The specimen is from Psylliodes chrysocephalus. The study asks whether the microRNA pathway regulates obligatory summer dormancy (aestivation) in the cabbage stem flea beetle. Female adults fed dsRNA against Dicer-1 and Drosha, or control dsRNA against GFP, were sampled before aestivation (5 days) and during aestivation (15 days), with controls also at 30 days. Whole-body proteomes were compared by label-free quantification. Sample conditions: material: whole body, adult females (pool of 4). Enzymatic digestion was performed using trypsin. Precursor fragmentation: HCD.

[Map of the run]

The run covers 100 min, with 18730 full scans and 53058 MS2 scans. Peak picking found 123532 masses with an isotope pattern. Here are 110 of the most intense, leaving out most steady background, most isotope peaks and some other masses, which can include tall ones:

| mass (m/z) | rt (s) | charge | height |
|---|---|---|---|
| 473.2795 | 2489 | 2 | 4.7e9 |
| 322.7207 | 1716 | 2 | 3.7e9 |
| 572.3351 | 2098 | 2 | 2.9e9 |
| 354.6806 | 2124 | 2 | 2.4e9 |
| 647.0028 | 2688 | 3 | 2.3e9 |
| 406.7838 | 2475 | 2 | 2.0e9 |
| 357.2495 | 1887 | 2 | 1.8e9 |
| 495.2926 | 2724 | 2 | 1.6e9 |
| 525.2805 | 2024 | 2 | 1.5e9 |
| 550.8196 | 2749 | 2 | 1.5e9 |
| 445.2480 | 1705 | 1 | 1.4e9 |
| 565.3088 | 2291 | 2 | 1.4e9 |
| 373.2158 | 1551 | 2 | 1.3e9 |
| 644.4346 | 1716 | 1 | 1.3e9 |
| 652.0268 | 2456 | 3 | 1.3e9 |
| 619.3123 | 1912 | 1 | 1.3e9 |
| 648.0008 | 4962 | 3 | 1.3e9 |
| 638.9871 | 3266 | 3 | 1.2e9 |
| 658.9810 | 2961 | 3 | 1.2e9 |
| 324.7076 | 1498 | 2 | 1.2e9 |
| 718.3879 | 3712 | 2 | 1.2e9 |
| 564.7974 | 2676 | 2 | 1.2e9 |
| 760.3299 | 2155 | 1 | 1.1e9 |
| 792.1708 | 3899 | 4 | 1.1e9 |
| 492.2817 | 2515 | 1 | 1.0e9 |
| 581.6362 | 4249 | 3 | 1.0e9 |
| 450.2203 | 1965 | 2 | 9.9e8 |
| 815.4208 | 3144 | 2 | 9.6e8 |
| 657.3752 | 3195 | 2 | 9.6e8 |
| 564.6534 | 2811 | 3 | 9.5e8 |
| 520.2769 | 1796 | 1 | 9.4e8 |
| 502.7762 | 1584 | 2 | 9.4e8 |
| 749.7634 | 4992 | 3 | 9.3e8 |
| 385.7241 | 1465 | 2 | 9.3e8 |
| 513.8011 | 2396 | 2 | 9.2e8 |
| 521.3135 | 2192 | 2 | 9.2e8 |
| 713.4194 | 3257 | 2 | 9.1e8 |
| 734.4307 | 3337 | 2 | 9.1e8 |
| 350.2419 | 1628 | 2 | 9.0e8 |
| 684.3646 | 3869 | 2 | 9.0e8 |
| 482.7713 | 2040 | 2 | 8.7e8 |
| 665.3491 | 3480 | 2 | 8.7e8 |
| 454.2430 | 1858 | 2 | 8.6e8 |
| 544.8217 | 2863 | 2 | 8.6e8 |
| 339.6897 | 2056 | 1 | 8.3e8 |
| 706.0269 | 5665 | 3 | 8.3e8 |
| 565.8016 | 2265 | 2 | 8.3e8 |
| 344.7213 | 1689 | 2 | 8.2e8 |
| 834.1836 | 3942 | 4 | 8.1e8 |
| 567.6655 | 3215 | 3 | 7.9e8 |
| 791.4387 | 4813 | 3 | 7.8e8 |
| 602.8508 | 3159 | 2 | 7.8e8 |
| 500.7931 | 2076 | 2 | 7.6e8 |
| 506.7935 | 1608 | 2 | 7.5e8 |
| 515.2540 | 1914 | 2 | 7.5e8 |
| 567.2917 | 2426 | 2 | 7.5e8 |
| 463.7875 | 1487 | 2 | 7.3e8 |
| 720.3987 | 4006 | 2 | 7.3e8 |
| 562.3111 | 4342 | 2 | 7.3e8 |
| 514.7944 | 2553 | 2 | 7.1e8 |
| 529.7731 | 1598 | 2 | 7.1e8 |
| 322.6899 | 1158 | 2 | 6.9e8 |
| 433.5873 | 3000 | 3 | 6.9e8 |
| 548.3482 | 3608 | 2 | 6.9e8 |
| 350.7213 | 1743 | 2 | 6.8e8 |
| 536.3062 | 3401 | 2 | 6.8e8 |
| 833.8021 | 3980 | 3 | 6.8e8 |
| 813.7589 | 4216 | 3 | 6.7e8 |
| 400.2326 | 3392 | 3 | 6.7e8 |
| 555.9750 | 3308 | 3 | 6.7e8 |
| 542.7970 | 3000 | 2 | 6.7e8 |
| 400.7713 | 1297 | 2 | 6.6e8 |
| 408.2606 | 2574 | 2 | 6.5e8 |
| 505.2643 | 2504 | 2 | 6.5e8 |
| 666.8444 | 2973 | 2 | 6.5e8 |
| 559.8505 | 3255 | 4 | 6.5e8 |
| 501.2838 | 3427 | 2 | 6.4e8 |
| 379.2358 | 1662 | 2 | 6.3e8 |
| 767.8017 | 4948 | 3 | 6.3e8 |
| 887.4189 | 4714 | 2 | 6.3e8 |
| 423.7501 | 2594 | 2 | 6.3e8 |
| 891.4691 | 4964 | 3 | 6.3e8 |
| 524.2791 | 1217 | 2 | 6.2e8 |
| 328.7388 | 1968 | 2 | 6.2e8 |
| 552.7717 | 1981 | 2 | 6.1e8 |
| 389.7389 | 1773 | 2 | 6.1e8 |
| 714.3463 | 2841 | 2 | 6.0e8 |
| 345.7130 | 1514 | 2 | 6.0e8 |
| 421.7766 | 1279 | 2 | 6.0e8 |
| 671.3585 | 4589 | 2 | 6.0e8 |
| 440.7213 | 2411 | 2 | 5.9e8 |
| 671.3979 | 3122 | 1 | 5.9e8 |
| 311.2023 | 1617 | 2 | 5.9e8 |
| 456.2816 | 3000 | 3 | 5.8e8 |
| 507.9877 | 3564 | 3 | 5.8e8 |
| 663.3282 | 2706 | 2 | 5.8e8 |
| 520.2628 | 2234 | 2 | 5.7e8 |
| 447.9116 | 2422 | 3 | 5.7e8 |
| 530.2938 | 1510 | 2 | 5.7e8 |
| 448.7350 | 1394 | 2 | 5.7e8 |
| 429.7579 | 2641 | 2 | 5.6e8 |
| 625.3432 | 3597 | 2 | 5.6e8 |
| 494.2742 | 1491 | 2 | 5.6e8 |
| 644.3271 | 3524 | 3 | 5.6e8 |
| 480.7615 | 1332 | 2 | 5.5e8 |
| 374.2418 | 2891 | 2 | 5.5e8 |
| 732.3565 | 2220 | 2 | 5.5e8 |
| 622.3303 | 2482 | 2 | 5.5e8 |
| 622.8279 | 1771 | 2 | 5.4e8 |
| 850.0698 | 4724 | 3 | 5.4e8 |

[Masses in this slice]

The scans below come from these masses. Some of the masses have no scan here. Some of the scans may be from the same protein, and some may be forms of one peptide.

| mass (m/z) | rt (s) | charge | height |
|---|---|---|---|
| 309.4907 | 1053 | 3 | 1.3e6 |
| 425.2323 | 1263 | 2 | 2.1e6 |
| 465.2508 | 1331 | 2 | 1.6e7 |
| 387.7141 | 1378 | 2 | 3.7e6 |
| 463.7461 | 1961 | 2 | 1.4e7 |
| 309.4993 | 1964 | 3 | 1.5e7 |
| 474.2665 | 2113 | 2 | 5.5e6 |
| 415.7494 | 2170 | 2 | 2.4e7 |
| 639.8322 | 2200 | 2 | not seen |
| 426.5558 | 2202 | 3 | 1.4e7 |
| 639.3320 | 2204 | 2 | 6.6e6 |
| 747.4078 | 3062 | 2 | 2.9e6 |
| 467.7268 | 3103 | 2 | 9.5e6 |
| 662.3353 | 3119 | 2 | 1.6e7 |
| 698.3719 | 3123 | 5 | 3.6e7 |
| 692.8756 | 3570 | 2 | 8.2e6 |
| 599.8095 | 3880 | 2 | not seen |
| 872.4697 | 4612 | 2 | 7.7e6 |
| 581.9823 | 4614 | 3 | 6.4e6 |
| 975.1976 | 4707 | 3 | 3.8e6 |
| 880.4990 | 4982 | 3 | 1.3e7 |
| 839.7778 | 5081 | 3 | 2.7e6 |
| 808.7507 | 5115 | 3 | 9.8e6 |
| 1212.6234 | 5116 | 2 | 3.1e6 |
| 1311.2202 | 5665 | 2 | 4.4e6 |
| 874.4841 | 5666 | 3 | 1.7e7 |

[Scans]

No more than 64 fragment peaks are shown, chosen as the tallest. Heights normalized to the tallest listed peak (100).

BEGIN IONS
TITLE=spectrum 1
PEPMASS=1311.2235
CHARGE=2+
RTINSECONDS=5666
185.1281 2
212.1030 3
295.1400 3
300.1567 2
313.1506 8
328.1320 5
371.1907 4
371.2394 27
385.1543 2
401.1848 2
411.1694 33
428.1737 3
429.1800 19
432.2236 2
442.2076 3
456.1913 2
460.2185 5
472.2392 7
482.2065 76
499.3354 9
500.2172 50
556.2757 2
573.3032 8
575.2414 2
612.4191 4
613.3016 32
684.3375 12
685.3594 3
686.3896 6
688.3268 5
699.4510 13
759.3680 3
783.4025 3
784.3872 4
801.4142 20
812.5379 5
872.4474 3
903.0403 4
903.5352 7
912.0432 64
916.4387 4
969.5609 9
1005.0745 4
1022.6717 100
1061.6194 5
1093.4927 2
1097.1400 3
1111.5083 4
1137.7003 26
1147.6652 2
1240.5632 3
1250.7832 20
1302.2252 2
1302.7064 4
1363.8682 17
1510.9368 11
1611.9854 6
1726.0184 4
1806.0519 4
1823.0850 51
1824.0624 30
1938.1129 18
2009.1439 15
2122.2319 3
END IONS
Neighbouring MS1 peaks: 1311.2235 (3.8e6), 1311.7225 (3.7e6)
Candidate: C(pyrocam)IATALADPNTFLLDPLLSLKPVR
Posterior probability: 0.70
Competing matches: none in contention
Fragment annotation: 371.2394 -> y3 | 499.3354 -> y4 | 612.4191 -> y5 | 699.4510 -> y6 | 812.5379 -> y7 | 1022.6717 -> y9 | 1137.7003 -> y10 | 1250.7832 -> y11 | 1363.8682 -> y12 | 1510.9368 -> y13 | 1611.9854 -> y14 | 1726.0184 -> y15 | 1823.0850 -> y16 | 912.0432 -> y16^2 | 1938.1129 -> y17 | 969.5609 -> y17^2 | 2009.1439 -> y18 | 1005.0745 -> y18^2 | 2122.2319 -> y19 | 1061.6194 -> y19^2 | 1097.1400 -> y20^2 | 1147.6652 -> y21^2 | 328.1320 -> b3 | 429.1800 -> b4 | 500.2172 -> b5 | 613.3016 -> b6 | 684.3375 -> b7 | 1111.5083 -> b11 | 1806.0519 -> y16-17 | 903.0403 -> y16-18^2 | 903.5352 -> y16-17^2 | 411.1694 -> b4-18 | 482.2065 -> b5-18 | 1093.4927 -> b11-18 | 1240.5632 -> b12-18 | 401.1848 -> a4 | 1302.2252 -> p-18^2 | 1302.7064 -> p-17^2 | 185.1281 -> internal-IA | 212.1030 -> internal-PN | 295.1400 -> internal-PNT-18 | 300.1567 -> internal-LAD | 313.1506 -> internal-PNT | 371.1907 -> internal-ALAD | 460.2185 -> internal-PNTF | 573.3032 -> internal-PNTFL | 686.3896 -> internal-PNTFLL

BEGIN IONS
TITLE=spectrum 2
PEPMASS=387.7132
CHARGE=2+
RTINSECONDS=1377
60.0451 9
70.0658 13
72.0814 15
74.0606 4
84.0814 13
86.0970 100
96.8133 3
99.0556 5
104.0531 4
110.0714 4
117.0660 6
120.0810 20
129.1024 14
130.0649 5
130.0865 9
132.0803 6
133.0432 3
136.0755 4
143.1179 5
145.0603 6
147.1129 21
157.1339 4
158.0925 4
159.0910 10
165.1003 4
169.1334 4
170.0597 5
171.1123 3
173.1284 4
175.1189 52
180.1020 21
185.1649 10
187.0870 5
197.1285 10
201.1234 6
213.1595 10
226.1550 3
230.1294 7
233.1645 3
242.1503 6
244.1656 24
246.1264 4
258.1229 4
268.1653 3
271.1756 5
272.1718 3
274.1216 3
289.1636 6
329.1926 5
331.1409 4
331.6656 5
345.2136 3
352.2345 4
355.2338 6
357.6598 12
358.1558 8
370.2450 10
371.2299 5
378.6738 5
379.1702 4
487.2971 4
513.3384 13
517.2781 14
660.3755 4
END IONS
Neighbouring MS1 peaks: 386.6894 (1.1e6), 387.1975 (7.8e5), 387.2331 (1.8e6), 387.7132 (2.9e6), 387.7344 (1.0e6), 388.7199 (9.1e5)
Candidate: SGIC(cam)IPK
Posterior probability: 0.98
Competing matches: none in contention
Fragment annotation: 147.1129 -> y1 | 244.1656 -> y2 | 517.2781 -> y4 | 145.0603 -> b2 | 129.1024 -> y1-18 | 130.0865 -> y1-17 | 226.1550 -> y2-18 | 60.0451 -> a1 | 117.0660 -> a2 | 331.1409 -> internal-GIC(cam) | 70.0658 -> Imm-P | 84.0814 -> Imm-K-17 | 86.0970 -> Imm-L/I | 133.0432 -> Imm-C(cam)

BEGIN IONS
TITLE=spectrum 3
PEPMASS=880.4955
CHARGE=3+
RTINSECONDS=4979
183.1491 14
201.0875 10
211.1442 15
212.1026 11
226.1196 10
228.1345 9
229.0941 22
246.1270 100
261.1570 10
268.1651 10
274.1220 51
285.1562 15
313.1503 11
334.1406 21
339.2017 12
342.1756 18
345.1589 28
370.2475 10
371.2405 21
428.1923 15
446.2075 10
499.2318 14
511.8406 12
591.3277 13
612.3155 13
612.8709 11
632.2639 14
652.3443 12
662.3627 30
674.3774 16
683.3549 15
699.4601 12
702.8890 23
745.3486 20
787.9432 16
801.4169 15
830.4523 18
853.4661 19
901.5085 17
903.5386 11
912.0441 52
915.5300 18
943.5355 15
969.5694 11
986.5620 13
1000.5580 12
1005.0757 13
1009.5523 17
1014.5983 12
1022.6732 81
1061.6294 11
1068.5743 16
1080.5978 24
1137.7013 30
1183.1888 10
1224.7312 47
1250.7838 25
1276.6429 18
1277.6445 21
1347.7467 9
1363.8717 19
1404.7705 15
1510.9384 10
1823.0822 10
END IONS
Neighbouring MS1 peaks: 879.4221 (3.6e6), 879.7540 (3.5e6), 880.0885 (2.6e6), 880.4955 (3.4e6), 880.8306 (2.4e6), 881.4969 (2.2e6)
Candidate: C(cam)IATALADPNTFLLDPLLSLKPVR via the M+1 peak
Posterior probability: 0.99
Competing matches: none in contention
Fragment annotation: 371.2405 -> y3 | 1022.6732 -> y9 | 511.8406 -> y9^2 | 1137.7013 -> y10 | 1250.7838 -> y11 | 1363.8717 -> y12 | 1510.9384 -> y13 | 1823.0822 -> y16 | 912.0441 -> y16^2 | 1005.0757 -> y18^2 | 1183.1888 -> y22^2 | 274.1220 -> b2 | 345.1589 -> b3 | 446.2075 -> b4 | 903.5386 -> y16-17^2 | 428.1923 -> b4-18 | 499.2318 -> b5-18 | 612.3155 -> b6-18 | 683.3549 -> b7-18 | 246.1270 -> a2 | 183.1491 -> internal-PL-28 | 211.1442 -> internal-PL | 212.1026 -> internal-PN | 313.1503 -> internal-PNT

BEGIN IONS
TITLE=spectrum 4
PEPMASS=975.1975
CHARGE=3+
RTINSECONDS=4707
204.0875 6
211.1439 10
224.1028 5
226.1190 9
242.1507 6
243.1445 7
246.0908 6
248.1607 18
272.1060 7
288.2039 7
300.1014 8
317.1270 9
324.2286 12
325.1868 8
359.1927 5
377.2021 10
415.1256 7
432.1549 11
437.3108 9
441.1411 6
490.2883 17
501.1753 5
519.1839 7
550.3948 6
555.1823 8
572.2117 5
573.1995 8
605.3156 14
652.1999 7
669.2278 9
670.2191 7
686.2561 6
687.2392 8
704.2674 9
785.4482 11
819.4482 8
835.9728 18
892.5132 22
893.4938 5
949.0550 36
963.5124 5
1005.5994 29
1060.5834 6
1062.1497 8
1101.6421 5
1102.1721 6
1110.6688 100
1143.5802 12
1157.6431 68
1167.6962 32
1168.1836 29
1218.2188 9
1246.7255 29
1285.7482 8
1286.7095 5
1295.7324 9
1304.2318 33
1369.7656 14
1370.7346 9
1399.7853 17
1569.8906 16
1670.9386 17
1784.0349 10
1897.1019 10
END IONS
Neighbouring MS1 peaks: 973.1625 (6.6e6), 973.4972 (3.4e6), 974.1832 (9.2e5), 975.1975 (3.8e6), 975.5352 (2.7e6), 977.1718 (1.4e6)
Candidate: ANMDGTNPIILLTGINKPGALTIDIETK
Posterior probability: 0.99
Competing matches: none in contention
Fragment annotation: 248.1607 -> y2 | 377.2021 -> y3 | 490.2883 -> y4 | 605.3156 -> y5 | 819.4482 -> y7 | 1060.5834 -> y10 | 1157.6431 -> y11 | 1285.7482 -> y12 | 1399.7853 -> y13 | 1569.8906 -> y15 | 785.4482 -> y15^2 | 1670.9386 -> y16 | 835.9728 -> y16^2 | 1784.0349 -> y17 | 892.5132 -> y17^2 | 1897.1019 -> y18 | 949.0550 -> y18^2 | 1005.5994 -> y19^2 | 1062.1497 -> y20^2 | 1110.6688 -> y21^2 | 1167.6962 -> y22^2 | 1218.2188 -> y23^2 | 1246.7255 -> y24^2 | 1304.2318 -> y25^2 | 1369.7656 -> y26^2 | 317.1270 -> b3 | 432.1549 -> b4 | 704.2674 -> b7 | 359.1927 -> y3-18 | 1295.7324 -> y25-17^2 | 300.1014 -> b3-17 | 415.1256 -> b4-17 | 572.2117 -> b6-18 | 573.1995 -> b6-17 | 686.2561 -> b7-18 | 687.2392 -> b7-17 | 211.1439 -> internal-PI | 226.1190 -> internal-PGA | 242.1507 -> internal-GAL | 243.1445 -> internal-NK | 246.0908 -> internal-NM | 324.2286 -> internal-PII | 325.1868 -> internal-NPI | 437.3108 -> internal-PIIL | 550.3948 -> internal-PIILL

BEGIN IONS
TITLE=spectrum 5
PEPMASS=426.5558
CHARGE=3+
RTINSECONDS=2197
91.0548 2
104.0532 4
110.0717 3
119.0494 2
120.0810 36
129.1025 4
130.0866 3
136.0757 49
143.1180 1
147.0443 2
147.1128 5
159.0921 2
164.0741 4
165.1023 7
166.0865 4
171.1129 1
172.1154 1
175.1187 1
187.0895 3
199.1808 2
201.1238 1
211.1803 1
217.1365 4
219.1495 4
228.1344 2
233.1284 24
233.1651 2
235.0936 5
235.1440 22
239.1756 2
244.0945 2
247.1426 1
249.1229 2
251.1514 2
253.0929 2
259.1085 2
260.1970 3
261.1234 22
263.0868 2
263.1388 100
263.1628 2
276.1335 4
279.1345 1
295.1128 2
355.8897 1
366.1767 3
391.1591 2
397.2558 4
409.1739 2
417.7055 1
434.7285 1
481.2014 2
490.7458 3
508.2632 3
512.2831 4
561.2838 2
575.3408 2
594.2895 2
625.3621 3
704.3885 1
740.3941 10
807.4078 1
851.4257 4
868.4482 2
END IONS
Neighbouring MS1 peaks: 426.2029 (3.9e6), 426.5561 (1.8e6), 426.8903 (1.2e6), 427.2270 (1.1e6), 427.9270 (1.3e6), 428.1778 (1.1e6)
Candidate: YVFQDIDHLK
Posterior probability: 0.99
Competing matches: none in contention
Fragment annotation: 147.1128 -> y1 | 260.1970 -> y2 | 397.2558 -> y3 | 512.2831 -> y4 | 625.3621 -> y5 | 740.3941 -> y6 | 868.4482 -> y7 | 434.7285 -> y7^2 | 508.2632 -> y8^2 | 263.1388 -> b2 | 129.1025 -> y1-18 | 130.0866 -> y1-17 | 851.4257 -> y7-17 | 235.1440 -> a2 | 219.1495 -> internal-VF-28 | 244.0945 -> internal-QD | 247.1426 -> internal-VF | 251.1514 -> internal-HL | 253.0929 -> internal-DH | 276.1335 -> internal-FQ | 366.1767 -> internal-IDH | 391.1591 -> internal-FQD | 481.2014 -> internal-DIDH | 110.0717 -> Imm-H | 120.0810 -> Imm-F | 136.0757 -> Imm-Y

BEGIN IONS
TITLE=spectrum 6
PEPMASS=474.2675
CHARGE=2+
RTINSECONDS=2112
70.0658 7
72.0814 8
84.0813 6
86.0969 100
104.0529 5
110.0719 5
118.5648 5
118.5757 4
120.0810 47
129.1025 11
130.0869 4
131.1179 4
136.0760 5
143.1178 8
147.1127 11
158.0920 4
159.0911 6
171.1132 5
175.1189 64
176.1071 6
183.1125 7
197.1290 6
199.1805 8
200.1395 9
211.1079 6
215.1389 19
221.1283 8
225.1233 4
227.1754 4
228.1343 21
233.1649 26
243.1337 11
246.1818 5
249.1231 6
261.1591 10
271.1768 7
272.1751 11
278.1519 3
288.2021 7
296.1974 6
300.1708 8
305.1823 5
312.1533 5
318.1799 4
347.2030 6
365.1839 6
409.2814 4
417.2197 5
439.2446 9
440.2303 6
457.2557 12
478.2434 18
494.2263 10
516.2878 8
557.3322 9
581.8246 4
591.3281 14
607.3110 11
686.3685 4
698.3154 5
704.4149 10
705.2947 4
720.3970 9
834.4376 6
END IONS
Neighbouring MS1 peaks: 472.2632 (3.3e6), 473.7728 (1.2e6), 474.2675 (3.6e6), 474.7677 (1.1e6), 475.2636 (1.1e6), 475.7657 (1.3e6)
Candidate: LNIIESMK
Posterior probability: 0.99
Competing matches: none in contention
Fragment annotation: 147.1127 -> y1 | 278.1519 -> y2 | 365.1839 -> y3 | 494.2263 -> y4 | 607.3110 -> y5 | 720.3970 -> y6 | 834.4376 -> y7 | 228.1343 -> b2 | 129.1025 -> y1-18 | 130.0869 -> y1-17 | 211.1079 -> b2-17 | 200.1395 -> a2 | 84.0813 -> Imm-K-17 | 86.0969 -> Imm-L/I | 104.0529 -> Imm-M

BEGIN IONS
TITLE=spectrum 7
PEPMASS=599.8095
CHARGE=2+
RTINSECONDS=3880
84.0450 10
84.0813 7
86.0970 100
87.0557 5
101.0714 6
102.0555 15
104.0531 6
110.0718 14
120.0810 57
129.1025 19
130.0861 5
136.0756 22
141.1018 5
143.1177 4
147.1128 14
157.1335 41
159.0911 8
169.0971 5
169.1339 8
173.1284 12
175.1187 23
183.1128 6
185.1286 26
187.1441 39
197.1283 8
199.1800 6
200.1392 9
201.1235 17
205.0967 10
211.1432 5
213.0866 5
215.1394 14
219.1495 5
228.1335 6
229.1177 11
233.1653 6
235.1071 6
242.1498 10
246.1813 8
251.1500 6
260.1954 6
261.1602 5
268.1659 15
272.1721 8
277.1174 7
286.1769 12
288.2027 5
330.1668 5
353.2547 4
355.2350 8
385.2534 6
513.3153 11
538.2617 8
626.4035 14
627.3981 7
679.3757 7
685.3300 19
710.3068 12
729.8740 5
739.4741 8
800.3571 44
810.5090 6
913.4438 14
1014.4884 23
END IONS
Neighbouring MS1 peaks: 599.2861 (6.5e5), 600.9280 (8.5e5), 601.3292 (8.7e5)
Candidate: ALTIDFFTDR
Posterior probability: 0.99
Competing matches: none in contention
Fragment annotation: 175.1187 -> y1 | 538.2617 -> y4 | 685.3300 -> y5 | 800.3571 -> y6 | 913.4438 -> y7 | 1014.4884 -> y8 | 185.1286 -> b2 | 286.1769 -> b3 | 268.1659 -> b3-18 | 157.1335 -> a2 | 187.1441 -> internal-LT-28 | 197.1283 -> internal-LT-18 | 201.1235 -> internal-ID-28 | 215.1394 -> internal-LT | 229.1177 -> internal-ID | 330.1668 -> internal-TID | 86.0970 -> Imm-L/I | 120.0810 -> Imm-F

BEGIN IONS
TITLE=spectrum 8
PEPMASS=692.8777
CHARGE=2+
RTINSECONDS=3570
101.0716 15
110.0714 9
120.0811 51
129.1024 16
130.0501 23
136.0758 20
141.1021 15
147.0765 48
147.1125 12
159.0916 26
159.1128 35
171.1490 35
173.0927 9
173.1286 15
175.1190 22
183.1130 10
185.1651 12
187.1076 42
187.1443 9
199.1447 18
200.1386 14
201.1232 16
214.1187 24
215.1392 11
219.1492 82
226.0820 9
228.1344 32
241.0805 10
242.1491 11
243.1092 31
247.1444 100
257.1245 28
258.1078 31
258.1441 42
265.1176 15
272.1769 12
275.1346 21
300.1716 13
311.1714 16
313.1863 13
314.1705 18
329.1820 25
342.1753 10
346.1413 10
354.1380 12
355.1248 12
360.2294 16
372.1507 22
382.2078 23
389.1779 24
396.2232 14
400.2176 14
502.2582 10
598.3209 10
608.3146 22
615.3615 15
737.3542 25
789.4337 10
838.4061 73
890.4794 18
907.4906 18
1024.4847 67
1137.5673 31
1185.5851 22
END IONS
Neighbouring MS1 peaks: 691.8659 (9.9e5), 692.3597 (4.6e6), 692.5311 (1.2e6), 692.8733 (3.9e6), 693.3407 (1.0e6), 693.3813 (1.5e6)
Candidate: SVAAAQLELLNQQ
Posterior probability: 0.99
Competing matches: none in contention
Fragment annotation: 147.0765 -> y1 | 275.1346 -> y2 | 389.1779 -> y3 | 502.2582 -> y4 | 187.1076 -> b2 | 258.1441 -> b3 | 329.1820 -> b4 | 400.2176 -> b5 | 130.0501 -> y1-17 | 257.1245 -> y2-18 | 258.1078 -> y2-17 | 372.1507 -> y3-17 | 598.3209 -> y5-17 | 311.1714 -> b4-18 | 382.2078 -> b5-18 | 159.1128 -> a2 | 214.1187 -> internal-AAA | 242.1491 -> internal-VAA | 313.1863 -> internal-AQL | 342.1753 -> internal-AAAQ | 101.0716 -> Imm-Q
Probable co-eluting peptide: FVIWTESAFQR (2+), giving 175.1190 -> y1 | 247.1444 -> b2 | 360.2294 -> b3 | 608.3146 -> y5 | 737.3542 -> y6 | 838.4061 -> y7 | 1024.4847 -> y8 | 1137.5673 -> y9

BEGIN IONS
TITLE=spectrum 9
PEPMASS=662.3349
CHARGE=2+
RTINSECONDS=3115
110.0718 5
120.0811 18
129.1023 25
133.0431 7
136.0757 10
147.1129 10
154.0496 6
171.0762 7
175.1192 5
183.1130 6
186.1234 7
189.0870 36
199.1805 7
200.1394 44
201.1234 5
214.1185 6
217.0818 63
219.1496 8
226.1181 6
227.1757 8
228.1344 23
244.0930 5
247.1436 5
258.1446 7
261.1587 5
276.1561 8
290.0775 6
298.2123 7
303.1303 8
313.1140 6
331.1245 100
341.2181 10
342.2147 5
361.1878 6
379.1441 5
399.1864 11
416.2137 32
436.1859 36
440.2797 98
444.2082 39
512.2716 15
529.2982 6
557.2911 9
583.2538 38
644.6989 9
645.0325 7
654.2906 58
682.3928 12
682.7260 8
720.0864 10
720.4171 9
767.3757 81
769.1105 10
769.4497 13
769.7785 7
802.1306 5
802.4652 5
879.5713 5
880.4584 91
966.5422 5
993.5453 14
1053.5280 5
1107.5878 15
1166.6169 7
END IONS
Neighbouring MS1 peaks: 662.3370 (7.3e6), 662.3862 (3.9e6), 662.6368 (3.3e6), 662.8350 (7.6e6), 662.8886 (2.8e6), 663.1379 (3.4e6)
Candidate: SENIILAFC(cam)EK
Posterior probability: 0.99
Competing matches: none in contention
Fragment annotation: 147.1129 -> y1 | 276.1561 -> y2 | 436.1859 -> y3 | 583.2538 -> y4 | 654.2906 -> y5 | 767.3757 -> y6 | 880.4584 -> y7 | 993.5453 -> y8 | 1107.5878 -> y9 | 217.0818 -> b2 | 331.1245 -> b3 | 444.2082 -> b4 | 557.2911 -> b5 | 129.1023 -> y1-18 | 258.1446 -> y2-18 | 313.1140 -> b3-18 | 189.0870 -> a2 | 303.1303 -> a3 | 416.2137 -> a4 | 529.2982 -> a5 | 199.1805 -> internal-II-28 | 200.1394 -> internal-NI-28 | 227.1757 -> internal-II | 228.1344 -> internal-NI | 244.0930 -> internal-EN | 298.2123 -> internal-ILA | 341.2181 -> internal-NII | 379.1441 -> internal-AFC(cam) | 120.0811 -> Imm-F | 133.0431 -> Imm-C(cam)

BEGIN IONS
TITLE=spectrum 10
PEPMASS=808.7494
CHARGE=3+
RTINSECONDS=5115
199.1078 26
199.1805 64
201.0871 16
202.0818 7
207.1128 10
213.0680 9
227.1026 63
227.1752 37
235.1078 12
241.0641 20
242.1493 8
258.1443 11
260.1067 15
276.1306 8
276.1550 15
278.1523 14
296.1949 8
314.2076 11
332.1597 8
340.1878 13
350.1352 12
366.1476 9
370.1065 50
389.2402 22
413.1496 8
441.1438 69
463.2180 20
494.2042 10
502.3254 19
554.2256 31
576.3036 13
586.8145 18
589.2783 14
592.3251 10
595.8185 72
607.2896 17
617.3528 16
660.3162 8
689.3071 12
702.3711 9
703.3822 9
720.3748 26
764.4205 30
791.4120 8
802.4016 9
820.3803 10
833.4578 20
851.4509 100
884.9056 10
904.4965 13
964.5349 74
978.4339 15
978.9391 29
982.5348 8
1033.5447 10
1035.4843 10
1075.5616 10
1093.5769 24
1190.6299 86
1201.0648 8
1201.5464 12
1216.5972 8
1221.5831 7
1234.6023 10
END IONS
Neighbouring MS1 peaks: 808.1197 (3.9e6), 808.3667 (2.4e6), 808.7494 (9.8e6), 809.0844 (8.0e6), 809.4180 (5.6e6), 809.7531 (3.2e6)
Candidate: LLSFMQLAESNPEISFDIIEK
Posterior probability: 0.99
Competing matches: none in contention
Fragment annotation: 276.1550 -> y2 | 389.2402 -> y3 | 502.3254 -> y4 | 617.3528 -> y5 | 764.4205 -> y6 | 851.4509 -> y7 | 964.5349 -> y8 | 1093.5769 -> y9 | 1190.6299 -> y10 | 595.8185 -> y10^2 | 227.1752 -> b2 | 314.2076 -> b3 | 720.3748 -> b6 | 833.4578 -> b7 | 904.4965 -> b8 | 1033.5447 -> b9 | 1234.6023 -> b11 | 258.1443 -> y2-18 | 1075.5616 -> y9-18 | 586.8145 -> y10-18^2 | 296.1949 -> b3-18 | 702.3711 -> b6-18 | 1216.5972 -> b11-18 | 199.1805 -> a2 | 199.1078 -> internal-PE-28 | 201.0871 -> internal-AE | 202.0818 -> internal-SN | 207.1128 -> internal-SF-28 | 227.1026 -> internal-PE | 235.1078 -> internal-SF | 242.1493 -> internal-QL | 260.1067 -> internal-MQ | 340.1878 -> internal-PEI | 350.1352 -> internal-SFD | 366.1476 -> internal-SFM | 463.2180 -> internal-ISFD | 494.2042 -> internal-SFMQ

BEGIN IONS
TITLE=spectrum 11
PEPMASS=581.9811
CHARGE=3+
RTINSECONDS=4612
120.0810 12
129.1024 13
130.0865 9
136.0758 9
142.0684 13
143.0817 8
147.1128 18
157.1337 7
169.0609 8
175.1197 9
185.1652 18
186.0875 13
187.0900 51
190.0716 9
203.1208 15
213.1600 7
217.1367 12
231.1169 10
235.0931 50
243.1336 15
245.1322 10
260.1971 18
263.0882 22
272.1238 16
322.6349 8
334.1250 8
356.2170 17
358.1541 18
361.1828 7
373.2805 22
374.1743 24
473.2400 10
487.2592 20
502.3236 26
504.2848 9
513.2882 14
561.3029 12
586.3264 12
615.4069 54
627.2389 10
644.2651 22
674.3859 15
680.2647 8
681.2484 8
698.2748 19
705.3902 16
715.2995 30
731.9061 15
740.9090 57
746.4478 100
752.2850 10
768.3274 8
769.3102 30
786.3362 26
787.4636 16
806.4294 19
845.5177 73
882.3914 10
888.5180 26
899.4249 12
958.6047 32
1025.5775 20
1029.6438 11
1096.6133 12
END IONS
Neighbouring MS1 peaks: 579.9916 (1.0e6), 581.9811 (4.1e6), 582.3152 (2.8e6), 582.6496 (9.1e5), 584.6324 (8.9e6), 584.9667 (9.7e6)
Candidate: ANNSEQAALVMIELLK
Posterior probability: 0.99
Competing matches: none in contention
Fragment annotation: 147.1128 -> y1 | 260.1971 -> y2 | 373.2805 -> y3 | 502.3236 -> y4 | 615.4069 -> y5 | 746.4478 -> y6 | 845.5177 -> y7 | 958.6047 -> y8 | 1029.6438 -> y9 | 186.0875 -> b2 | 644.2651 -> b6 | 715.2995 -> b7 | 786.3362 -> b8 | 899.4249 -> b9 | 129.1024 -> y1-18 | 130.0865 -> y1-17 | 169.0609 -> b2-17 | 627.2389 -> b6-17 | 698.2748 -> b7-17 | 768.3274 -> b8-18 | 769.3102 -> b8-17 | 882.3914 -> b9-17 | 143.0817 -> internal-AA | 185.1652 -> internal-LV-28 | 203.1208 -> internal-VM-28 | 213.1600 -> internal-LV | 217.1367 -> internal-MI-28 | 231.1169 -> internal-VM | 243.1336 -> internal-IE | 245.1322 -> internal-MI | 356.2170 -> internal-IEL | 374.1743 -> internal-MIE | 473.2400 -> internal-VMIE | 487.2592 -> internal-MIEL

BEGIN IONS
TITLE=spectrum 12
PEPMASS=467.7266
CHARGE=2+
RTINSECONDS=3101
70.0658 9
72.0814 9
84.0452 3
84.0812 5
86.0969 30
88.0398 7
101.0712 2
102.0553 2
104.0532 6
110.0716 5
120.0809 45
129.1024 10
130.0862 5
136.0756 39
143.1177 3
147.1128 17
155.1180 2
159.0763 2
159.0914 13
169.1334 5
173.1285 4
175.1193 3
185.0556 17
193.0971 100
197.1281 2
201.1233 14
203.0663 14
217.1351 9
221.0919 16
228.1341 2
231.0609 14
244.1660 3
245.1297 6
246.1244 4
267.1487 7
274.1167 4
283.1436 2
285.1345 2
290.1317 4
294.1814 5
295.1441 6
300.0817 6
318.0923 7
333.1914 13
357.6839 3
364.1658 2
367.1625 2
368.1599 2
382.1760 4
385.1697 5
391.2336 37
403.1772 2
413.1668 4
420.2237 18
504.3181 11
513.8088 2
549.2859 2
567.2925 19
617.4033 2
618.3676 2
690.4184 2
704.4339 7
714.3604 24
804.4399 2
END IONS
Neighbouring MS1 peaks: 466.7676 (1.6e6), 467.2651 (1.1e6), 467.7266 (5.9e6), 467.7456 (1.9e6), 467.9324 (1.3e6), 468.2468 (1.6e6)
Candidate: GYFFSWK
Posterior probability: 0.98
Competing matches: none in contention
Fragment annotation: 147.1128 -> y1 | 333.1914 -> y2 | 420.2237 -> y3 | 567.2925 -> y4 | 714.3604 -> y5 | 357.6839 -> y5^2 | 221.0919 -> b2 | 368.1599 -> b3 | 129.1024 -> y1-18 | 130.0862 -> y1-17 | 549.2859 -> y4-18 | 193.0971 -> a2 | 246.1244 -> internal-SW-28 | 267.1487 -> internal-FF-28 | 274.1167 -> internal-SW | 295.1441 -> internal-FF | 364.1658 -> internal-FFS-18 | 382.1760 -> internal-FFS | 84.0812 -> Imm-K-17 | 120.0809 -> Imm-F | 136.0756 -> Imm-Y | 159.0914 -> Imm-W
Probable co-eluting peptide: DDSIIPFK (2+), giving 231.0609 -> b2 | 294.1814 -> y2 | 318.0923 -> b3 | 391.2336 -> y3 | 504.3181 -> y4 | 617.4033 -> y5 | 704.4339 -> y6

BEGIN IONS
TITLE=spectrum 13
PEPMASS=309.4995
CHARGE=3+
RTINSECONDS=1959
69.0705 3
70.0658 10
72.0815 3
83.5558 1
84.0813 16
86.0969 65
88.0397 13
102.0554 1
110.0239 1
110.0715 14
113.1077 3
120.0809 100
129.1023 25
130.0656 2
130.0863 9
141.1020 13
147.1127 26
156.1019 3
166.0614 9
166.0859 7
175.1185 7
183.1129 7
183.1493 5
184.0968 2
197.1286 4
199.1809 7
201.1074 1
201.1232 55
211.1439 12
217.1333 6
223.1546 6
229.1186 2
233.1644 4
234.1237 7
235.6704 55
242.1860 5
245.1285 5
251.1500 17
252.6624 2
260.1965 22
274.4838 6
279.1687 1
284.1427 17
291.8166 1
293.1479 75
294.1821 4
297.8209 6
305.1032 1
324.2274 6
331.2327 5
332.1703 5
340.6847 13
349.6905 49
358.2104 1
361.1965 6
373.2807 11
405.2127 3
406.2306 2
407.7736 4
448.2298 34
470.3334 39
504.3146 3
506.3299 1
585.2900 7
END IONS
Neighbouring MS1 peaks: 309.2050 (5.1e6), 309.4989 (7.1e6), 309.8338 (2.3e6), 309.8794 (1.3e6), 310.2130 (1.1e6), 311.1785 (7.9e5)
Candidate: DLLHSWR
Posterior probability: 0.99
Competing matches: none in contention
Fragment annotation: 175.1185 -> y1 | 361.1965 -> y2 | 448.2298 -> y3 | 585.2900 -> y4 | 293.1479 -> y4^2 | 349.6905 -> y5^2 | 406.2306 -> y6^2 | 229.1186 -> b2 | 284.1427 -> y4-18^2 | 340.6847 -> y5-18^2 | 88.0397 -> a1 | 201.1232 -> a2 | 223.1546 -> internal-LH-28 | 251.1500 -> internal-LH | 86.0969 -> Imm-L/I | 110.0715 -> Imm-H

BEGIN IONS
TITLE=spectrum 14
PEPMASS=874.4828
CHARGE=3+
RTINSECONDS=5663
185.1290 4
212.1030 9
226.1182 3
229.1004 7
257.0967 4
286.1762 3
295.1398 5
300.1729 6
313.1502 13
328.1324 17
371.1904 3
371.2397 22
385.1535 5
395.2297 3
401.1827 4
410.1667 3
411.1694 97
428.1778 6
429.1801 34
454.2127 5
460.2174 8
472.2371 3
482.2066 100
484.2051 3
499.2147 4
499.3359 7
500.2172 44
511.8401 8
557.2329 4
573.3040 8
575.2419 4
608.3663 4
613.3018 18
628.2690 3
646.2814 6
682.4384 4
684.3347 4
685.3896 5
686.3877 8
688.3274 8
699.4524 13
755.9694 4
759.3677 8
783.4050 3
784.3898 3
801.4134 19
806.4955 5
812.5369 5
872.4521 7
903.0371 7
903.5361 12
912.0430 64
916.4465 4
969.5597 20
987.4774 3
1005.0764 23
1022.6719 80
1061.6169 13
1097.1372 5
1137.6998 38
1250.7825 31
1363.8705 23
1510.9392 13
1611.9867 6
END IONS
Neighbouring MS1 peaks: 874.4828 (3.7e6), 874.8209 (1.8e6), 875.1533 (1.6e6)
Candidate: C(pyrocam)IATALADPNTFLLDPLLSLKPVR
Posterior probability: 0.75
Competing matches: none in contention
Fragment annotation: 371.2397 -> y3 | 499.3359 -> y4 | 699.4524 -> y6 | 812.5369 -> y7 | 1022.6719 -> y9 | 511.8401 -> y9^2 | 1137.6998 -> y10 | 1250.7825 -> y11 | 1363.8705 -> y12 | 682.4384 -> y12^2 | 1510.9392 -> y13 | 755.9694 -> y13^2 | 1611.9867 -> y14 | 806.4955 -> y14^2 | 912.0430 -> y16^2 | 969.5597 -> y17^2 | 1005.0764 -> y18^2 | 1061.6169 -> y19^2 | 1097.1372 -> y20^2 | 257.0967 -> b2 | 328.1324 -> b3 | 429.1801 -> b4 | 500.2172 -> b5 | 613.3018 -> b6 | 684.3347 -> b7 | 903.0371 -> y16-18^2 | 903.5361 -> y16-17^2 | 411.1694 -> b4-18 | 482.2066 -> b5-18 | 229.1004 -> a2 | 401.1827 -> a4 | 185.1290 -> internal-IA | 212.1030 -> internal-PN | 286.1762 -> internal-IAT | 295.1398 -> internal-PNT-18 | 313.1502 -> internal-PNT | 371.1904 -> internal-ALAD | 428.1778 -> internal-DPNT | 460.2174 -> internal-PNTF | 573.3040 -> internal-PNTFL | 686.3877 -> internal-PNTFLL

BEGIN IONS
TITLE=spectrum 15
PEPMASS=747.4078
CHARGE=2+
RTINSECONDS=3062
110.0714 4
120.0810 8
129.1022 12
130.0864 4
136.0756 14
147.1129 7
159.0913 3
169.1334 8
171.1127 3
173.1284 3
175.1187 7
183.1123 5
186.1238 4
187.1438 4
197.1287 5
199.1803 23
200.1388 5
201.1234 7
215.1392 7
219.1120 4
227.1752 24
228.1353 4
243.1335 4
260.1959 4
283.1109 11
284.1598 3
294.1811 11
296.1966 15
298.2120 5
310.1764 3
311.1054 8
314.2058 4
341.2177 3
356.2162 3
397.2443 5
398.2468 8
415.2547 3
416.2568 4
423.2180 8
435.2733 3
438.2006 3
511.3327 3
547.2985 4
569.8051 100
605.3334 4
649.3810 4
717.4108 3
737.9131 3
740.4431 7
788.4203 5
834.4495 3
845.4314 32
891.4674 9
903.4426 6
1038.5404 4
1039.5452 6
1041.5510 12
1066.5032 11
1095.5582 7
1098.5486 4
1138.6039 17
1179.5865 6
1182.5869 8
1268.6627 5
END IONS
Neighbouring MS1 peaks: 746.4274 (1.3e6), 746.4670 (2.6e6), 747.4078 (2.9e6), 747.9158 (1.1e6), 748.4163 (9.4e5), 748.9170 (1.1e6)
Candidate: ILEPPVPTLC(cam)AQR
Posterior probability: 0.55
Competing matches: none in contention
Fragment annotation: 175.1187 -> y1 | 845.4314 -> y7 | 423.2180 -> y7^2 | 1041.5510 -> y9 | 1138.6039 -> y10 | 569.8051 -> y10^2 | 227.1752 -> b2 | 356.2162 -> b3 | 199.1803 -> a2 | 169.1334 -> internal-PV-28 | 187.1438 -> internal-TL-28 | 197.1287 -> internal-PV | 215.1392 -> internal-TL | 243.1335 -> internal-LE | 294.1811 -> internal-PPV
Probable co-eluting peptide: VTILYDGENVELK (2+), giving 147.1129 -> y1 | 201.1234 -> b2 | 260.1959 -> y2 | 314.2058 -> b3 | 903.4426 -> y8 | 1066.5032 -> y9 | 1179.5865 -> y10

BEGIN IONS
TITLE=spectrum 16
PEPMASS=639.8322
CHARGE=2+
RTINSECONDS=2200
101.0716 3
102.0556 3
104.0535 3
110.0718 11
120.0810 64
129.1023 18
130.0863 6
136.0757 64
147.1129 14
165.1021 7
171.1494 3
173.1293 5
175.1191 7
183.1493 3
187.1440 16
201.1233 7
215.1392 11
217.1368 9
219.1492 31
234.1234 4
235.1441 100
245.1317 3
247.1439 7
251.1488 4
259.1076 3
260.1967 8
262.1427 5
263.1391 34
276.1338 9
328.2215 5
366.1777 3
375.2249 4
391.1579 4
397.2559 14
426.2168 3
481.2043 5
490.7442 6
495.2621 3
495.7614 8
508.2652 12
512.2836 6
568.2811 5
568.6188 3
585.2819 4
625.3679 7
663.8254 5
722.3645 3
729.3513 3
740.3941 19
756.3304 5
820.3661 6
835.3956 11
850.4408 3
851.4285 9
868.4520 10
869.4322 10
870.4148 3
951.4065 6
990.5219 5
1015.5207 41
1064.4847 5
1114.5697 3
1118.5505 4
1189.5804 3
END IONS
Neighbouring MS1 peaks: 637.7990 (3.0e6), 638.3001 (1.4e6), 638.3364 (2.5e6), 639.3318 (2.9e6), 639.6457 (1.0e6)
Candidate: YVFQDIDHLK via the M+1 peak
Posterior probability: 0.99
Competing matches: none in contention
Fragment annotation: 147.1129 -> y1 | 260.1967 -> y2 | 397.2559 -> y3 | 512.2836 -> y4 | 625.3679 -> y5 | 740.3941 -> y6 | 868.4520 -> y7 | 1015.5207 -> y8 | 508.2652 -> y8^2 | 263.1391 -> b2 | 129.1023 -> y1-18 | 130.0863 -> y1-17 | 850.4408 -> y7-18 | 851.4285 -> y7-17 | 426.2168 -> y7-17^2 | 245.1317 -> b2-18 | 235.1441 -> a2 | 219.1492 -> internal-VF-28 | 247.1439 -> internal-VF | 251.1488 -> internal-HL | 276.1338 -> internal-FQ | 366.1777 -> internal-IDH | 481.2043 -> internal-DIDH | 101.0716 -> Imm-Q | 110.0718 -> Imm-H | 120.0810 -> Imm-F | 136.0757 -> Imm-Y

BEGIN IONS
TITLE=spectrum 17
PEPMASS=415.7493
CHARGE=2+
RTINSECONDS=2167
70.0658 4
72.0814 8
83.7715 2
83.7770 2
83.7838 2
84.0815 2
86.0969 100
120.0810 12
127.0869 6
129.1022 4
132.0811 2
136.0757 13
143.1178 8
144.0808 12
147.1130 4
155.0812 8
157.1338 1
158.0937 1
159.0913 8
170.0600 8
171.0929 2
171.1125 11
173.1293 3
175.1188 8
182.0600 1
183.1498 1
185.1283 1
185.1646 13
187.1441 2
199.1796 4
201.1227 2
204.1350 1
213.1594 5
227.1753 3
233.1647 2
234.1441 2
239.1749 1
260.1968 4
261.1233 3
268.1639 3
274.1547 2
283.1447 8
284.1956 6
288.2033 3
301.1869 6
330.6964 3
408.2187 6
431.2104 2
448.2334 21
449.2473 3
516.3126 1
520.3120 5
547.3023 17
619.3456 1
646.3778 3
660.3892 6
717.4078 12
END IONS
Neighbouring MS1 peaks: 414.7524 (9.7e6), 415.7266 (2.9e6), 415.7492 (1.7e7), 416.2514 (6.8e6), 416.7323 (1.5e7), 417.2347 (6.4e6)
Candidate: LGLVC(cam)LR
Posterior probability: 0.99
Competing matches: none in contention
Fragment annotation: 175.1188 -> y1 | 288.2033 -> y2 | 448.2334 -> y3 | 547.3023 -> y4 | 274.1547 -> y4^2 | 660.3892 -> y5 | 330.6964 -> y5^2 | 717.4078 -> y6 | 171.1125 -> b2 | 284.1956 -> b3 | 158.0937 -> y1-17 | 431.2104 -> y3-17 | 143.1178 -> a2 | 185.1646 -> internal-LV-28 | 213.1594 -> internal-LV | 72.0814 -> Imm-V | 86.0969 -> Imm-L/I

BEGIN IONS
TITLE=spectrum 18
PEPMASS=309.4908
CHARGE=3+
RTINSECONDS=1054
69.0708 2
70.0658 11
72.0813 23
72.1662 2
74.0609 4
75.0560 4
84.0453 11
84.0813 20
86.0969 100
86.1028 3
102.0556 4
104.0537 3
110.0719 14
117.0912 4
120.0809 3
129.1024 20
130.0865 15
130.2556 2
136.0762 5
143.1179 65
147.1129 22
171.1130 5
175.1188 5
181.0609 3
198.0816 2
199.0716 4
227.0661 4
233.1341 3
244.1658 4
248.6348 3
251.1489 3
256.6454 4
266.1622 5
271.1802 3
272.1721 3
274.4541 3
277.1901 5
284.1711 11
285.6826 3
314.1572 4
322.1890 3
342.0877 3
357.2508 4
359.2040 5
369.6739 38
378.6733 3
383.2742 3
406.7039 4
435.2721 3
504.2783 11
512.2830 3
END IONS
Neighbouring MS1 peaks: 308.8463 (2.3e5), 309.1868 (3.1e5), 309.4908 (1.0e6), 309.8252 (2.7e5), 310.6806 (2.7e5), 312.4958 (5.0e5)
Candidate: GIEDDLHK
Posterior probability: 0.95
Competing matches: none in contention
Fragment annotation: 147.1129 -> y1 | 74.0609 -> y1^2 | 284.1711 -> y2 | 512.2830 -> y4 | 256.6454 -> y4^2 | 314.1572 -> y5^2 | 171.1130 -> b2 | 129.1024 -> y1-18 | 130.0865 -> y1-17 | 266.1622 -> y2-18 | 369.6739 -> y6-18^2 | 143.1179 -> a2 | 251.1489 -> internal-LH | 84.0453 -> Imm-E-18 | 84.0813 -> Imm-K-17 | 86.0969 -> Imm-L/I | 102.0556 -> Imm-E | 110.0719 -> Imm-H

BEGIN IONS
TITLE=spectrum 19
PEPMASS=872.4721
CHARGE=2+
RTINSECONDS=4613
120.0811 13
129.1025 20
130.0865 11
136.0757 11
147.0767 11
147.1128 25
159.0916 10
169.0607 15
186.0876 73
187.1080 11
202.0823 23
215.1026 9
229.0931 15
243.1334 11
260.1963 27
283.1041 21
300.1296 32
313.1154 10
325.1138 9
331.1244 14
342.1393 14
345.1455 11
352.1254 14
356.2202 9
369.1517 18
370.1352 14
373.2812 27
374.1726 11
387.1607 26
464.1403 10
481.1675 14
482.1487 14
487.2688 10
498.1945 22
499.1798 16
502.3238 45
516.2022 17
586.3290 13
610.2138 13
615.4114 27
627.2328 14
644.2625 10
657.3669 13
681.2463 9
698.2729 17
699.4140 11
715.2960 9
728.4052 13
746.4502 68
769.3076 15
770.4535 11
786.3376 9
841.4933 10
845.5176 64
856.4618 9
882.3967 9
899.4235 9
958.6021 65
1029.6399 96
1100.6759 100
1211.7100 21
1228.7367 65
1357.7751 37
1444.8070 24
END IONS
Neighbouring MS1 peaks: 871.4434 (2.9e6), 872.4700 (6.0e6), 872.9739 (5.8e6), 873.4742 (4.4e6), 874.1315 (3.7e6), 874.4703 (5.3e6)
Same neutral mass as scan 11, at another charge and at about the same time. The peaks in common include that scan's y2, y3, y4, y5, y6, y7, y8 and y9.
Candidate: ANNSEQAALVMIELLK
Posterior probability: 0.99
Competing matches: none in contention
Fragment annotation: 147.1128 -> y1 | 260.1963 -> y2 | 373.2812 -> y3 | 502.3238 -> y4 | 615.4114 -> y5 | 746.4502 -> y6 | 845.5176 -> y7 | 958.6021 -> y8 | 1029.6399 -> y9 | 1100.6759 -> y10 | 1228.7367 -> y11 | 1357.7751 -> y12 | 1444.8070 -> y13 | 186.0876 -> b2 | 300.1296 -> b3 | 387.1607 -> b4 | 516.2022 -> b5 | 644.2625 -> b6 | 715.2960 -> b7 | 786.3376 -> b8 | 899.4235 -> b9 | 129.1025 -> y1-18 | 130.0865 -> y1-17 | 1211.7100 -> y11-17 | 169.0607 -> b2-17 | 283.1041 -> b3-17 | 369.1517 -> b4-18 | 370.1352 -> b4-17 | 498.1945 -> b5-18 | 499.1798 -> b5-17 | 627.2328 -> b6-17 | 698.2729 -> b7-17 | 769.3076 -> b8-17 | 882.3967 -> b9-17 | 202.0823 -> internal-NS | 229.0931 -> internal-NN | 243.1334 -> internal-IE | 313.1154 -> internal-NSE-18 | 331.1244 -> internal-NSE | 356.2202 -> internal-IEL | 374.1726 -> internal-MIE

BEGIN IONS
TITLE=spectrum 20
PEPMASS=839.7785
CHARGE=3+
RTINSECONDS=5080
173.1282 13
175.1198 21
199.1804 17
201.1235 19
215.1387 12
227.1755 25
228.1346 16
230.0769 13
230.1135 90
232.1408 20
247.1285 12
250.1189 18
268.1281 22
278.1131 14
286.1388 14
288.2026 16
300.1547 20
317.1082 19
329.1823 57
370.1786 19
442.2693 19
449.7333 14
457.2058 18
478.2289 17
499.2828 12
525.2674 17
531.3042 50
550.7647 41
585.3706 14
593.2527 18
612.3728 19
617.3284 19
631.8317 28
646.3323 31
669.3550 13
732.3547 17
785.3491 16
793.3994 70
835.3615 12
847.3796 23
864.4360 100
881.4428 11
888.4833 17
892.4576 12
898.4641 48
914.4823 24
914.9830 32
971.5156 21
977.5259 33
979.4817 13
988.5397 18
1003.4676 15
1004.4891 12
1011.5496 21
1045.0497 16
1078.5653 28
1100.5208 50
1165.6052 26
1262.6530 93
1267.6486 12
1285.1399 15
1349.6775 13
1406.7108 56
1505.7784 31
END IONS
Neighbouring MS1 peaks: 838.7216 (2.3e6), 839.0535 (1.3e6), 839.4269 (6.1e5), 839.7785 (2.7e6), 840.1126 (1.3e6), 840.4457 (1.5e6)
Candidate: TQVLGIDNGIVGSPSTIAFDWLGR via the M+1 peak
Posterior probability: 0.99
Competing matches: none in contention
Fragment annotation: 175.1198 -> y1 | 232.1408 -> y2 | 531.3042 -> y4 | 646.3323 -> y5 | 793.3994 -> y6 | 864.4360 -> y7 | 977.5259 -> y8 | 1078.5653 -> y9 | 1165.6052 -> y10 | 1262.6530 -> y11 | 631.8317 -> y11^2 | 1349.6775 -> y12 | 1406.7108 -> y13 | 1505.7784 -> y14 | 230.1135 -> b2 | 329.1823 -> b3 | 442.2693 -> b4 | 499.2828 -> b5 | 612.3728 -> b6 | 898.4641 -> b9 | 1011.5496 -> b10 | 881.4428 -> b9-17 | 215.1387 -> internal-TI | 228.1346 -> internal-QV | 230.0769 -> internal-DN | 286.1388 -> internal-GID | 617.3284 -> internal-PSTIAF

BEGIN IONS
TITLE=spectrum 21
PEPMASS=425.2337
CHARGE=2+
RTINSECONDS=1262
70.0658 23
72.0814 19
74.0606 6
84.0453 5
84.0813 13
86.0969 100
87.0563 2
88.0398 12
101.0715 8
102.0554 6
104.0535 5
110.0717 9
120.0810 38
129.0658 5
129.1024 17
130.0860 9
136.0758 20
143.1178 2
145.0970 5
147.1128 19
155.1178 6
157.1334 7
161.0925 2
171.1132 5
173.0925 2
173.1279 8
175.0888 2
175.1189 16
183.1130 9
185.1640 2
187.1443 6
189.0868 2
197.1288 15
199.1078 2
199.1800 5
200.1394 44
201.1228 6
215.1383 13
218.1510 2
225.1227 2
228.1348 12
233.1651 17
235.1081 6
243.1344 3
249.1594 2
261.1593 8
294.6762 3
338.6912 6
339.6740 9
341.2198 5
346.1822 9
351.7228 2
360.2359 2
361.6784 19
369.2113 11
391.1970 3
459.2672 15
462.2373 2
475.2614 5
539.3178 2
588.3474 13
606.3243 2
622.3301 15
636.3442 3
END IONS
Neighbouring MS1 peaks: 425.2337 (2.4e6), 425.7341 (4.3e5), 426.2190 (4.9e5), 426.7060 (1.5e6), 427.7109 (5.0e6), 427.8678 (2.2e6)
Candidate: NLYIGNR
Posterior probability: 0.40
Competing matches: none in contention
Fragment annotation: 175.1189 -> y1 | 346.1822 -> y3 | 459.2672 -> y4 | 622.3301 -> y5 | 228.1348 -> b2 | 391.1970 -> b3 | 87.0563 -> a1 | 200.1394 -> a2 | 86.0969 -> Imm-L/I | 136.0758 -> Imm-Y

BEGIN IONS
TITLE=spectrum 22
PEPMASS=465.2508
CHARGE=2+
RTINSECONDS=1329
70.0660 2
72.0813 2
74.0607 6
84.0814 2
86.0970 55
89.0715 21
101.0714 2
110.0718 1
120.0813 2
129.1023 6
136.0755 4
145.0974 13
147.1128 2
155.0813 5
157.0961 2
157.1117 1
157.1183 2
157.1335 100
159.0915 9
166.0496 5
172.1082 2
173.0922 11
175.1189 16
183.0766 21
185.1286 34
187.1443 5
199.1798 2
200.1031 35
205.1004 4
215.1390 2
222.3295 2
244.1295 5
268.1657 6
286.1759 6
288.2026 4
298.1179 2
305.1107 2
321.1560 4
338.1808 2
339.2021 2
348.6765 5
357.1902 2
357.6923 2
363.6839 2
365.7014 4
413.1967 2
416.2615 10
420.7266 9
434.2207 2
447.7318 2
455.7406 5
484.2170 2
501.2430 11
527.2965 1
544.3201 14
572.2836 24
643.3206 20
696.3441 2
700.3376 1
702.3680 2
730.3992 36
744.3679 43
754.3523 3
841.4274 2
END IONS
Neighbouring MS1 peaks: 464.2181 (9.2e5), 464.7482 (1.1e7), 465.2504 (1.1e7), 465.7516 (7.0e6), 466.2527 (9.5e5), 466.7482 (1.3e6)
Candidate: AQWQQLR
Posterior probability: 0.90
Competing matches: none in contention
Fragment annotation: 175.1189 -> y1 | 288.2026 -> y2 | 416.2615 -> y3 | 544.3201 -> y4 | 730.3992 -> y5 | 365.7014 -> y5^2 | 200.1031 -> b2 | 527.2965 -> y4-17 | 357.1902 -> y5-17^2 | 841.4274 -> y6-17 | 183.0766 -> b2-17 | 172.1082 -> a2 | 86.0970 -> Imm-L/I | 101.0714 -> Imm-Q | 159.0915 -> Imm-W

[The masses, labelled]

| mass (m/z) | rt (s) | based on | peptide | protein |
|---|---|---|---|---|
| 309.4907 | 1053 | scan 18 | GIEDDLHK | Eukaryotic translation initiation factor 3 subunit M (A0A9P0DCH6) |
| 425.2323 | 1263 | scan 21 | NLYIGNR (only a guess) | EGF-like domain-containing protein (A0A9P0GMN0), if the peptide is right |
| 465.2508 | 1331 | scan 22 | AQWQQLR | Eukaryotic translation initiation factor 3 subunit M (A0A9P0DCH6) |
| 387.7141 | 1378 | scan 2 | SGIC(cam)IPK | EGF-like domain-containing protein (A0A9P0GMN0) |
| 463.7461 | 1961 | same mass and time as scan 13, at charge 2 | DLLHSWR | Eukaryotic translation initiation factor 3 subunit M (A0A9P0DCH6) |
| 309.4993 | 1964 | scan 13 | DLLHSWR | Eukaryotic translation initiation factor 3 subunit M (A0A9P0DCH6) |
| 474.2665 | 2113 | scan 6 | LNIIESMK | EGF-like domain-containing protein (A0A9P0GMN0) |
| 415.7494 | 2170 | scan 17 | LGLVC(cam)LR | Eukaryotic translation initiation factor 3 subunit M (A0A9P0DCH6) |
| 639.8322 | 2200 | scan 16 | YVFQDIDHLK via the M+1 peak | Eukaryotic translation initiation factor 3 subunit M (A0A9P0DCH6) |
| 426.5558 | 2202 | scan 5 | YVFQDIDHLK | Eukaryotic translation initiation factor 3 subunit M (A0A9P0DCH6) |
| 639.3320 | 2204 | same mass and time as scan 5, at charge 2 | YVFQDIDHLK | Eukaryotic translation initiation factor 3 subunit M (A0A9P0DCH6) |
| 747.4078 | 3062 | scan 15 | ILEPPVPTLC(cam)AQR (uncertain) | C-type lectin domain-containing protein (A0A9P0CLZ9), if the peptide is right |
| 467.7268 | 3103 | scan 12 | GYFFSWK | C-type lectin domain-containing protein (A0A9P0CLZ9) |
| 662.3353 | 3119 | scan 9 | SENIILAFC(cam)EK | Eukaryotic translation initiation factor 3 subunit M (A0A9P0DCH6) |
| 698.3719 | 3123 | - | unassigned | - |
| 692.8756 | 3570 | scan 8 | SVAAAQLELLNQQ | Eukaryotic translation initiation factor 3 subunit M (A0A9P0DCH6) |
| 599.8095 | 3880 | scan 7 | ALTIDFFTDR | EGF-like domain-containing protein (A0A9P0GMN0) |
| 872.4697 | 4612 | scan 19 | ANNSEQAALVMIELLK | Eukaryotic translation initiation factor 3 subunit M (A0A9P0DCH6) |
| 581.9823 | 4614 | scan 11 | ANNSEQAALVMIELLK | Eukaryotic translation initiation factor 3 subunit M (A0A9P0DCH6) |
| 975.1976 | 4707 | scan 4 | ANMDGTNPIILLTGINKPGALTIDIETK | EGF-like domain-containing protein (A0A9P0GMN0) |
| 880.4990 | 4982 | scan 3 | C(cam)IATALADPNTFLLDPLLSLKPVR via the M+1 peak | Eukaryotic translation initiation factor 3 subunit M (A0A9P0DCH6) |
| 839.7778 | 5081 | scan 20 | TQVLGIDNGIVGSPSTIAFDWLGR via the M+1 peak | EGF-like domain-containing protein (A0A9P0GMN0) |
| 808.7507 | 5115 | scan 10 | LLSFMQLAESNPEISFDIIEK | Eukaryotic translation initiation factor 3 subunit M (A0A9P0DCH6) |
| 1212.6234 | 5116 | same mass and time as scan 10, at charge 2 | LLSFMQLAESNPEISFDIIEK | Eukaryotic translation initiation factor 3 subunit M (A0A9P0DCH6) |
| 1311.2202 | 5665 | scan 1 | C(pyrocam)IATALADPNTFLLDPLLSLKPVR (uncertain) | Eukaryotic translation initiation factor 3 subunit M (A0A9P0DCH6), if the peptide is right |
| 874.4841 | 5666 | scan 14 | C(pyrocam)IATALADPNTFLLDPLLSLKPVR (uncertain) | Eukaryotic translation initiation factor 3 subunit M (A0A9P0DCH6), if the peptide is right |

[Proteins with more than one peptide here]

- Scans 2, 4, 6, 7 and 20: 5 peptides of EGF-like domain-containing protein (PSYICH_LOCUS15298, A0A9P0GMN0). These scans cover residues 1100-1106, 1678-1701, 1770-1797, 3235-3244 and 4132-4139 of its 4483 residues. Scan 21 may belong here too.
- Scans 3, 5, 8, 9, 10, 11, 13, 16, 17, 18, 19 and 22: 10 peptides of Eukaryotic translation initiation factor 3 subunit M (PSYICH_LOCUS14216, A0A9P0DCH6). These scans cover residues 38-45, 81-91, 100-106, 141-150, 177-192, 209-232, 281-301, 347-360 and 372-384 of its 384 residues. Scans 1 and 14 may belong here too.